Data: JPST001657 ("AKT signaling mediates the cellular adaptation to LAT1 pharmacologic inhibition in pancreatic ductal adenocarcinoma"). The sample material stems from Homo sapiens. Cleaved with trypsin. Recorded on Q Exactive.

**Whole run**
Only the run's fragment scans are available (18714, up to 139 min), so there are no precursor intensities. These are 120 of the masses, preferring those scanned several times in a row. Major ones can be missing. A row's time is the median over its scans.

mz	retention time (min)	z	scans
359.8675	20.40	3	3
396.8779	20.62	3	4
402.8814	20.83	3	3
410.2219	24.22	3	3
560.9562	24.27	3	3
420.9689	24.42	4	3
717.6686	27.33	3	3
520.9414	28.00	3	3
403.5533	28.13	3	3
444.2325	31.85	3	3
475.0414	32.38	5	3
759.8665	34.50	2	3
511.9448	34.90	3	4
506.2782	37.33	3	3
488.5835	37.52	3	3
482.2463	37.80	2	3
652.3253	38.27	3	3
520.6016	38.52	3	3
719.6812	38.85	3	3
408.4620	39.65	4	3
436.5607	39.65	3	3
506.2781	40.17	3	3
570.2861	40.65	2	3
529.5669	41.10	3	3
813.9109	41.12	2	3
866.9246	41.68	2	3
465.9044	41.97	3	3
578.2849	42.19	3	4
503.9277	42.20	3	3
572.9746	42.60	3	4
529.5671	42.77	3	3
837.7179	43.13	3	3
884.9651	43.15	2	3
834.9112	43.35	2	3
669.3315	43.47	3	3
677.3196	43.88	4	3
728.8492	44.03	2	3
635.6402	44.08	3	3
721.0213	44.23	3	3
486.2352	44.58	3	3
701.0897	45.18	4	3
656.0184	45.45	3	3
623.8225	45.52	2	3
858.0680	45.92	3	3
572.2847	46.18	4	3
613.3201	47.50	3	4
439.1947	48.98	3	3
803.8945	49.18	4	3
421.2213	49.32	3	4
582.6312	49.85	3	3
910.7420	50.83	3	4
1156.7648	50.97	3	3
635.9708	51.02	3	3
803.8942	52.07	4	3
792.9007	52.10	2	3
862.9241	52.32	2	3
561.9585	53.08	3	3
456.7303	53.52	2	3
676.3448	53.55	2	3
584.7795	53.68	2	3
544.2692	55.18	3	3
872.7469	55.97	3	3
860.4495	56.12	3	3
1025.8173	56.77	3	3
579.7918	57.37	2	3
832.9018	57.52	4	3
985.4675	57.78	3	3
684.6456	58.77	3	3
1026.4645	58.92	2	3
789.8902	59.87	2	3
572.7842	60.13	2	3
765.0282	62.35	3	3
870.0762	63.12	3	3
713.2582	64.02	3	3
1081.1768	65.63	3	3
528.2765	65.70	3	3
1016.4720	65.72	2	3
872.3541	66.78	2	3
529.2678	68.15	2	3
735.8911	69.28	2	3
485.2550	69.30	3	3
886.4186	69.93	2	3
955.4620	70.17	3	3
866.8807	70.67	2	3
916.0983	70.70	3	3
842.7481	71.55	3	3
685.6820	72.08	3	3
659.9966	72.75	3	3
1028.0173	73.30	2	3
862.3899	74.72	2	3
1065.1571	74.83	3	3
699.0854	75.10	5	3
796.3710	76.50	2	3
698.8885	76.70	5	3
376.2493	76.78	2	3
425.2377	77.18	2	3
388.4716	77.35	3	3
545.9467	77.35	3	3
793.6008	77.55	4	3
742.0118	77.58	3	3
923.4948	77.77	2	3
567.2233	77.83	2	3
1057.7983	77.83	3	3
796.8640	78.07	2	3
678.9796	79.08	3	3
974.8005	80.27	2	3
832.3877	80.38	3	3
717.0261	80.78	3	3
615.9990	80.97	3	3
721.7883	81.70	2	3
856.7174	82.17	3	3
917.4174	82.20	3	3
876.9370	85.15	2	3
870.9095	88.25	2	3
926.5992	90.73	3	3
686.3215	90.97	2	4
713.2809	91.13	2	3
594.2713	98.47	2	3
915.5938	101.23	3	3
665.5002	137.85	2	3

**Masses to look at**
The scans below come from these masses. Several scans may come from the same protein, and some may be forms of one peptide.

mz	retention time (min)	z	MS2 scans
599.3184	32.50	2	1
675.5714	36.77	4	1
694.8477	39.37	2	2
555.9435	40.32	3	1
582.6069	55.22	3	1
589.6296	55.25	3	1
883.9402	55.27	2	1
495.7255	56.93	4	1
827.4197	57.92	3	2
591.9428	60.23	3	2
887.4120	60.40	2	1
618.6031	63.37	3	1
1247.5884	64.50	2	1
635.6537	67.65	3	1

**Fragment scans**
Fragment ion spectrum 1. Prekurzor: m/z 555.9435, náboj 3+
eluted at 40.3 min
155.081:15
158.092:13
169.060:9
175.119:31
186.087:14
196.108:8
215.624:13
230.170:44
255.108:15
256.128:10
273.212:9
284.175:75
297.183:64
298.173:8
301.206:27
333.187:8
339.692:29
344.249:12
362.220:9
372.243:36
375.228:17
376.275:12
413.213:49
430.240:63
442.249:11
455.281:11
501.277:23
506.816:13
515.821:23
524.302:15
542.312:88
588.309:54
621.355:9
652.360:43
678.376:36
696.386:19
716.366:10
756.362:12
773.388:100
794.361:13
Peak identities: 175.12 [y1]; 333.19 [y3]; 430.24 [y4]; 215.62 [y4²⁺]; 501.28 [y5]; 588.31 [y6]; 716.37 [y7]; 773.39 [y8]; 301.21 [b1]; 372.24 [b2]; 794.36 [b6]; 158.09 [y1-NH3]; 413.21 [y4-NH3]; 756.36 [y8-NH3]; 455.28 [b3-H2O]; 542.31 [b4-H3PO4]; 696.39 [b6-H3PO4]; 273.21 [a1]; 344.25 [a2]; 155.08 [internal PG]; 186.09 [internal GQ]; 256.13 [internal SAP]; 230.17 [whole tag]
Leading candidate: [TMT6plex]-AATS[Phospho]PGVGQSAPGTR
Confidence: 0.75
Alternatives: [TMT6plex]-AAT[Phospho]SPGVGQSAPGTR 0.20
These differ only in where the modification sits.
From: Protein Jade-1 (JADE1, Q6IE81)

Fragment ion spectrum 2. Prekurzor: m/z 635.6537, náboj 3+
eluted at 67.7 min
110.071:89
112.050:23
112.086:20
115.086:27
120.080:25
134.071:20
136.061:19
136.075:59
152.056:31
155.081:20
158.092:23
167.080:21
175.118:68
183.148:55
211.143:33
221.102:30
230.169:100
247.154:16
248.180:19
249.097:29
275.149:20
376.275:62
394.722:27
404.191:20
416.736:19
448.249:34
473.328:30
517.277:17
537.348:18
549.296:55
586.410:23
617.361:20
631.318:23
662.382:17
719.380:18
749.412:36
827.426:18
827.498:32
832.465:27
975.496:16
Peak identities: none made
Leading candidate: no reliable match

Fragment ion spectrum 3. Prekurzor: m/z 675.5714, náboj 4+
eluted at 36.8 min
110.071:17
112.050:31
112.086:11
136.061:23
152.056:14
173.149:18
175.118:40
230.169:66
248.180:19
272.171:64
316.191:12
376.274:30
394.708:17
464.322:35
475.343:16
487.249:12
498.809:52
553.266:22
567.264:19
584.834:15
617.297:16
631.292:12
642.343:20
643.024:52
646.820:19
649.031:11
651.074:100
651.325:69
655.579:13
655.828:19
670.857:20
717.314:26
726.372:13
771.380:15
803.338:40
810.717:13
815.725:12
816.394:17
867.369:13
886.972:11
Peak identities: 175.12 [y1]; 272.17 [y2]; 394.71 [b5²⁺]; 487.25 [b7²⁺]; 567.26 [b8²⁺]; 631.29 [b9²⁺]; 717.31 [b11²⁺]; 803.34 [b13²⁺]; 867.37 [b15²⁺]; 498.81 [y8-H3PO4²⁺]; 584.83 [y10-H3PO4²⁺]; 670.86 [y12-H3PO4²⁺]; 642.34 [b4-NH3]; 771.38 [b5-NH3]; 651.07 [precursor-H3PO4⁴⁺]; 112.09 [Imm-R-NH3]; 230.17 [whole tag]; 651.33 [precursor-H3PO4⁴⁺ isotope]
Leading candidate: [TMT6plex]-SRGEEQGC[Carbamidomethyl]QGDGDAGVK[TMT6plex]AS[Phospho]PR
Confidence: 0.90
From: Ras and Rab interactor 1 (RIN1, Q13671)

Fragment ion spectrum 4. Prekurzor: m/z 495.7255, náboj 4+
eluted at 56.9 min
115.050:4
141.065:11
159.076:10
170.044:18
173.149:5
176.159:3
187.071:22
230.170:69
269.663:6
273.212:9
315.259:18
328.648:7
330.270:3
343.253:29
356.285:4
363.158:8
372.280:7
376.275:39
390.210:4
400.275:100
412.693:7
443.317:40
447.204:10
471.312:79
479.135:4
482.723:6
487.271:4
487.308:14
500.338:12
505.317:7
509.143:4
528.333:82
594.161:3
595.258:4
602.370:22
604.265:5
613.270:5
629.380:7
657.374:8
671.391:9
Peak identities: none made
Leading candidate: unidentified

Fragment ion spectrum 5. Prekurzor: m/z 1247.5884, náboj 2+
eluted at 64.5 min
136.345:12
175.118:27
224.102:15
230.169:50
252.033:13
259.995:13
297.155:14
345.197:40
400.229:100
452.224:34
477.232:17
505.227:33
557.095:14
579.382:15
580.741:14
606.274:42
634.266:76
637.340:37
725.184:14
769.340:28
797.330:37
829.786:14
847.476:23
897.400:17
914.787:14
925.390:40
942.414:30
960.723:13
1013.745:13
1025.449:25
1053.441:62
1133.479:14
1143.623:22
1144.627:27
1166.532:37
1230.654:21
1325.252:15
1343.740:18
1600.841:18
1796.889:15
Peak identities: 175.12 [y1]; 400.23 [y4]; 345.20 [b1]; 505.23 [b2]; 634.27 [b3]; 797.33 [b4]; 925.39 [b5]; 1053.44 [b6]; 1166.53 [b7]; 637.34 [y7-H3PO4]; 847.48 [y9-H3PO4]; 1143.62 [y13-H3PO4]; 1230.65 [y14-H3PO4]; 1343.74 [y15-H3PO4]; 477.23 [a2]; 606.27 [a3]; 769.34 [a4]; 897.40 [a5]; 1025.45 [a6]; 297.16 [internal PGAA]; 230.17 [whole tag]; 1144.63 [y13-H3PO4 isotope]
Leading candidate: [TMT6plex]-DC[Carbamidomethyl]EYQQISPGAAPLPAS[Phospho]PGAR
Confidence: 0.99
From: Palmitoyltransferase ZDHHC18 (ZDHHC18, Q9NUE0)

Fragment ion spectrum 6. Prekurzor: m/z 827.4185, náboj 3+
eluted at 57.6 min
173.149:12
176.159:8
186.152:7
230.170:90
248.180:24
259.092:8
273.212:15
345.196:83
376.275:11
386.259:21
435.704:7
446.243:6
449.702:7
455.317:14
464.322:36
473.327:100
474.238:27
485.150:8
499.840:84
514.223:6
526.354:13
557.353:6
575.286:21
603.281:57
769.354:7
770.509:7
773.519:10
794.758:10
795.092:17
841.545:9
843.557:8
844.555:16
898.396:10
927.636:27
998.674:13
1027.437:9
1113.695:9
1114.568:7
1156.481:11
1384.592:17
Peak identities: none made
Leading candidate: not identified

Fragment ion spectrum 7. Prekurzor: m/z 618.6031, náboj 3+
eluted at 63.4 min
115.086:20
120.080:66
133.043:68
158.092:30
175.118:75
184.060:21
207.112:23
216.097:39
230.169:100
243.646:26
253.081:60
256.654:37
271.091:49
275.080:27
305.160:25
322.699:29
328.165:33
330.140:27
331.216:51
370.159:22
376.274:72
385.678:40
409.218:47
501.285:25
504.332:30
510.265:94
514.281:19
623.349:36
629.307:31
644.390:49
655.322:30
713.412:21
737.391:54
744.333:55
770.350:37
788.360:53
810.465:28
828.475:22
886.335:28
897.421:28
Peak identities: 175.12 [y1]; 409.22 [y3]; 510.27 [y4]; 623.35 [y5]; 737.39 [y6]; 897.42 [y7]; 331.22 [b1]; 886.34 [b6]; 158.09 [y1-NH3]; 305.16 [y2-NH3]; 501.29 [b3-H3PO4]; 788.36 [b6-H3PO4]; 120.08 [Imm-F]; 133.04 [Imm-C(cam)]; 230.17 [whole tag]
Leading candidate: [TMT6plex]-TTS[Phospho]GDDAC[Carbamidomethyl]NLTSFR
Confidence: 0.55
Alternatives: [TMT6plex]-TT[Phospho]SGDDAC[Carbamidomethyl]NLTSFR 0.40
These differ only in where the modification sits.
From: Dedicator of cytokinesis protein 7 (DOCK7, Q96N67)

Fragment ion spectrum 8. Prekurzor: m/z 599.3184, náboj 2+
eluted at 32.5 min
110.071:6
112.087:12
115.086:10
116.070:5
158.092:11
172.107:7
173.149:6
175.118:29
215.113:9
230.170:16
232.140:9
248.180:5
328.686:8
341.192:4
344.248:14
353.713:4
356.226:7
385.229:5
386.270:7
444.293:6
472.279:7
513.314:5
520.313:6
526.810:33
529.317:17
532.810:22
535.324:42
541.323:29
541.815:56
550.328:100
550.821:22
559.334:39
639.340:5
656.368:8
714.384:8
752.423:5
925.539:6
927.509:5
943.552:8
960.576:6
Peak identities: 175.12 [y1]; 232.14 [y2]; 444.29 [y4]; 386.27 [b1]; 158.09 [y1-NH3]; 215.11 [y2-NH3]; 513.31 [y5-H3PO4]; 714.38 [y7-H3PO4]; 656.37 [b4-H3PO4]; 328.69 [b4-H3PO4²⁺]; 385.23 [b5-H3PO4²⁺]; 925.54 [b7-H3PO4]; 550.33 [precursor-H3PO4²⁺]; 112.09 [Imm-R-NH3]; 230.17 [whole tag]
Leading candidate: [TMT6plex]-RNSS[Phospho]IVGR
Confidence: 0.95
From: Dedicator of cytokinesis protein 7 (DOCK7, Q96N67)

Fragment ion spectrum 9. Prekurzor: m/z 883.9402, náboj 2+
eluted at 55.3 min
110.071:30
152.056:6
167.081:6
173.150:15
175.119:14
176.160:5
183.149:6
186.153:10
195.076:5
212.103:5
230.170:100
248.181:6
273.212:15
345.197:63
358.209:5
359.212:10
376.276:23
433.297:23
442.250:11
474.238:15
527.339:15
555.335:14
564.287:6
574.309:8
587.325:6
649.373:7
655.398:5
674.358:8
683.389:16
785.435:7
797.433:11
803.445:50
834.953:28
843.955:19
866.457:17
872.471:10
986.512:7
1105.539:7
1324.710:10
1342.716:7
Peak identities: 376.28 [y1]; 433.30 [y2]; 649.37 [y4]; 803.45 [y6]; 345.20 [b1]; 442.25 [b2]; 555.34 [b3]; 683.39 [b4]; 797.43 [b5]; 785.44 [y6-H2O]; 872.47 [y7-H3PO4]; 986.51 [y8-H3PO4]; 1324.71 [y11-H3PO4]; 866.46 [b6-H3PO4]; 527.34 [a3]; 655.40 [a4]; 834.95 [precursor-H3PO4²⁺]; 230.17 [whole tag]
Leading candidate: [TMT6plex]-DPLQNS[Phospho]PGSEGK[TMT6plex]
Confidence: 0.99
From: Protein Jade-1 (JADE1, Q6IE81)

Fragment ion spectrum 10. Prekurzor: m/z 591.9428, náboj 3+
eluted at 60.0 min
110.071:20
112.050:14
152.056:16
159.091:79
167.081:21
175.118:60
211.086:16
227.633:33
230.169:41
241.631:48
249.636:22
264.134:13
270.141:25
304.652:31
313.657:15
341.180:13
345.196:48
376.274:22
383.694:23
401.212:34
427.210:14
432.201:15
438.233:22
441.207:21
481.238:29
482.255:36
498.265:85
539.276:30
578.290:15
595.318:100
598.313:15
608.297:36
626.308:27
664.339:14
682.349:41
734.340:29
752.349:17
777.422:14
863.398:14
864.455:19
Peak identities: 175.12 [y1]; 401.21 [y3]; 498.27 [y4]; 249.64 [y4²⁺]; 595.32 [y5]; 682.35 [y6]; 345.20 [b1]; 482.26 [b2]; 241.63 [b2²⁺]; 539.28 [b3]; 270.14 [b3²⁺]; 626.31 [b4]; 313.66 [b4²⁺]; 481.24 [y4-NH3]; 578.29 [y5-NH3]; 664.34 [y6-H2O]; 777.42 [y7-H2O]; 864.46 [y8-H3PO4]; 608.30 [b4-H2O]; 304.65 [b4-H2O²⁺]; 441.21 [b6-H3PO4²⁺]; 598.31 [a4]; 110.07 [Imm-H]; 159.09 [Imm-W]; 230.17 [whole tag]
Leading candidate: [TMT6plex]-DHGSWS[Phospho]LSPPPER
Confidence: 0.70
Alternatives: [TMT6plex]-DHGSWSLS[Phospho]PPPER 0.25
These differ only in where the modification sits.
From: Serine/threonine-protein kinase 11-interacting protein (STK11IP, Q8N1F8)

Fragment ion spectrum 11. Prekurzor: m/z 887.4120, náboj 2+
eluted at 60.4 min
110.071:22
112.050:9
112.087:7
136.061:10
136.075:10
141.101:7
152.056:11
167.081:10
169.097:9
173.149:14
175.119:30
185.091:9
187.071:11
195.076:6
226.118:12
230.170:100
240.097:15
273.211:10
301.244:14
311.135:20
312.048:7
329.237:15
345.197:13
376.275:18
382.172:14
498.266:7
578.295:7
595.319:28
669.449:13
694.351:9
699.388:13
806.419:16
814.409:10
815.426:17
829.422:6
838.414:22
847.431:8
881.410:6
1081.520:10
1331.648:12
Peak identities: 175.12 [y1]; 498.27 [y4]; 595.32 [y5]; 345.20 [b1]; 578.30 [y5-NH3]; 1331.65 [y12-H3PO4]; 881.41 [b6-H2O]; 1081.52 [b8-H3PO4]; 838.41 [precursor-H3PO4²⁺]; 110.07 [Imm-H]; 112.09 [Imm-R-NH3]; 230.17 [whole tag]
Leading candidate: [TMT6plex]-DHGSWSLS[Phospho]PPPER
Confidence: 0.50
Alternatives: [TMT6plex]-DHGSWS[Phospho]LSPPPER 0.20; [TMT6plex]-DHGS[Phospho]WSLSPPPER 0.20
These differ only in where the modification sits.
From: Serine/threonine-protein kinase 11-interacting protein (STK11IP, Q8N1F8)

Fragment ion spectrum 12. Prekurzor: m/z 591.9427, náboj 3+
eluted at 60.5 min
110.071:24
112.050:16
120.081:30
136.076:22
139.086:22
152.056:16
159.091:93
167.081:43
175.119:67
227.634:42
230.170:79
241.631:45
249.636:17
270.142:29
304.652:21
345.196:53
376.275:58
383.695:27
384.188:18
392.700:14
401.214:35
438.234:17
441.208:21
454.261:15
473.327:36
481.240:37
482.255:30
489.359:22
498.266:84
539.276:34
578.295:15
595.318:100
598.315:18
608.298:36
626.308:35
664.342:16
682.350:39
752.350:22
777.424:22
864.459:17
Peak identities: 175.12 [y1]; 401.21 [y3]; 498.27 [y4]; 249.64 [y4²⁺]; 595.32 [y5]; 682.35 [y6]; 345.20 [b1]; 482.26 [b2]; 241.63 [b2²⁺]; 539.28 [b3]; 270.14 [b3²⁺]; 626.31 [b4]; 384.19 [y3-NH3]; 481.24 [y4-NH3]; 578.30 [y5-NH3]; 664.34 [y6-H2O]; 777.42 [y7-H2O]; 864.46 [y8-H3PO4]; 608.30 [b4-H2O]; 304.65 [b4-H2O²⁺]; 441.21 [b6-H3PO4²⁺]; 454.26 [a2]; 598.32 [a4]; 110.07 [Imm-H]; 159.09 [Imm-W]; 230.17 [whole tag]
Leading candidate: [TMT6plex]-DHGSWS[Phospho]LSPPPER
Confidence: 0.80
Alternatives: [TMT6plex]-DHGSWSLS[Phospho]PPPER 0.15
These differ only in where the modification sits.
From: Serine/threonine-protein kinase 11-interacting protein (STK11IP, Q8N1F8)

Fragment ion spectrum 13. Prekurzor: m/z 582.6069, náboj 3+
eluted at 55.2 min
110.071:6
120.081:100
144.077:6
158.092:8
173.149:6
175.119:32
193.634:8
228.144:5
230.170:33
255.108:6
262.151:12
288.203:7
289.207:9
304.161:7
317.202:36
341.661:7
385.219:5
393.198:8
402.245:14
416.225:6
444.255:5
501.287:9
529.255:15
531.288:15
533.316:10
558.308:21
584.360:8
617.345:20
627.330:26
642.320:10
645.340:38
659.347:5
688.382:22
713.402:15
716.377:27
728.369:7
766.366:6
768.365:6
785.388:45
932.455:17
Peak identities: 175.12 [y1]; 288.20 [y2]; 402.25 [y3]; 531.29 [y4]; 659.35 [y5]; 317.20 [b1]; 501.29 [b3]; 558.31 [b4]; 645.34 [b5]; 716.38 [b6]; 158.09 [y1-NH3]; 385.22 [y3-NH3]; 642.32 [y5-NH3]; 728.37 [y6-H3PO4]; 785.39 [y7-H3PO4]; 393.20 [y7-H3PO4²⁺]; 932.46 [y8-H3PO4]; 627.33 [b5-H2O]; 289.21 [a1]; 617.35 [a5]; 688.38 [a6]; 120.08 [Imm-F]; 230.17 [whole tag]
Leading candidate: [TMT6plex]-SPSGSAFGS[Phospho]QENLR
Confidence: 0.99
From: Dedicator of cytokinesis protein 7 (DOCK7, Q96N67)

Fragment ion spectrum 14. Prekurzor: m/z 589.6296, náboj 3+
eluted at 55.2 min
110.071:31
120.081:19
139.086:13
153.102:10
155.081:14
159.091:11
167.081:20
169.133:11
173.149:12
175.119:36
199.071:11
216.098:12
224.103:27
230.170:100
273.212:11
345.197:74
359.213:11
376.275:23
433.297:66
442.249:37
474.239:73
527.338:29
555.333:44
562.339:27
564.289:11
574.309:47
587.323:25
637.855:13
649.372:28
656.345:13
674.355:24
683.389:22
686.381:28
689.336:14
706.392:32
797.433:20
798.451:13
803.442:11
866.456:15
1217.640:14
Same neutral mass as scan 9, in a different charge state and at about the same time. Recurring here: scan 9's b2, b3, b4, b5, y1, y2, y4 and y6.
Peak identities: 376.28 [y1]; 433.30 [y2]; 562.34 [y3]; 649.37 [y4]; 706.39 [y5]; 803.44 [y6]; 345.20 [b1]; 442.25 [b2]; 555.33 [b3]; 683.39 [b4]; 797.43 [b5]; 866.46 [b6-H3PO4]; 527.34 [a3]; 155.08 [internal PG]; 230.17 [whole tag]
Leading candidate: [TMT6plex]-DPLQNS[Phospho]PGSEGK[TMT6plex]
Confidence: 0.99
From: Protein Jade-1 (JADE1, Q6IE81)

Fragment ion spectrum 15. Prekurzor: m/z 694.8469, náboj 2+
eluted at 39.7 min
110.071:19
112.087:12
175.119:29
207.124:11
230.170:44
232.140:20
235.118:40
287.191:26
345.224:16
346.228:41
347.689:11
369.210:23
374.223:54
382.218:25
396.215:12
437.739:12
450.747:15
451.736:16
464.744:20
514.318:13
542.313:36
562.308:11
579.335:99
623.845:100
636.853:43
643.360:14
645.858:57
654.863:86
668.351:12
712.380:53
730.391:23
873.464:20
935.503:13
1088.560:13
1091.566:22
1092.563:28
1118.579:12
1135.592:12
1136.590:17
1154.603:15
Peak identities: 175.12 [y1]; 232.14 [y2]; 345.22 [y3]; 579.34 [y5]; 287.19 [b1]; 374.22 [b2]; 542.31 [b4]; 643.36 [b5]; 562.31 [y5-NH3]; 712.38 [b6-H3PO4]; 346.23 [a2]; 514.32 [a4]; 645.86 [precursor-H3PO4²⁺]; 207.12 [internal PH-CO]; 235.12 [internal PH]; 110.07 [Imm-H]; 112.09 [Imm-R-NH3]; 230.17 [whole tag]
Leading candidate: [TMT6plex]-GSPATS[Phospho]PHLGR
Confidence: 0.99
From: Ras and Rab interactor 1 (RIN1, Q13671)

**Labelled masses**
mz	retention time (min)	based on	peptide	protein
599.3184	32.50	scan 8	[TMT6plex]-RNSS[Phospho]IVGR	DOCK7
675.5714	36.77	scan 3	[TMT6plex]-SRGEEQGC[Carbamidomethyl]QGDGDAGVK[TMT6plex]AS[Phospho]PR	RIN1
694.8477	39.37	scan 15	[TMT6plex]-GSPATS[Phospho]PHLGR	RIN1
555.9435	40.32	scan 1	[TMT6plex]-AATS[Phospho]PGVGQSAPGTR (site uncertain)	JADE1
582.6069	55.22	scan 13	[TMT6plex]-SPSGSAFGS[Phospho]QENLR	DOCK7
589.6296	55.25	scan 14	[TMT6plex]-DPLQNS[Phospho]PGSEGK[TMT6plex]	JADE1
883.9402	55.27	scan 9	[TMT6plex]-DPLQNS[Phospho]PGSEGK[TMT6plex]	JADE1
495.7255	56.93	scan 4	no label	-
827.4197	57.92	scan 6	no label	-
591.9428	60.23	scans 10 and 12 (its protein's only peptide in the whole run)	[TMT6plex]-DHGSWS[Phospho]LSPPPER (site uncertain)	STK11IP (rests on one peptide)
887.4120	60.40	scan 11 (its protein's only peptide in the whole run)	[TMT6plex]-DHGSWSLS[Phospho]PPPER (site uncertain)	STK11IP (rests on one peptide)
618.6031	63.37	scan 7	[TMT6plex]-TTS[Phospho]GDDAC[Carbamidomethyl]NLTSFR (site uncertain)	DOCK7
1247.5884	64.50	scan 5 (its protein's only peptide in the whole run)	[TMT6plex]-DC[Carbamidomethyl]EYQQISPGAAPLPAS[Phospho]PGAR	ZDHHC18 (rests on one peptide)
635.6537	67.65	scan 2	no label	-

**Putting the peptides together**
- Scans 1, 9 and 14: 2 peptides of Protein Jade-1 (JADE1, Q6IE81). These scans cover residues 598-609 and 700-714 of its 842 residues.
- Scans 3 and 15: 2 peptides of Ras and Rab interactor 1 (RIN1, Q13671). These scans cover residues 332-342 and 726-746 of its 783 residues.
- Scans 7, 8 and 13: 3 peptides of Dedicator of cytokinesis protein 7 (DOCK7, Q96N67). These scans cover residues 437-444, 450-463 and 1430-1443 of its 2140 residues.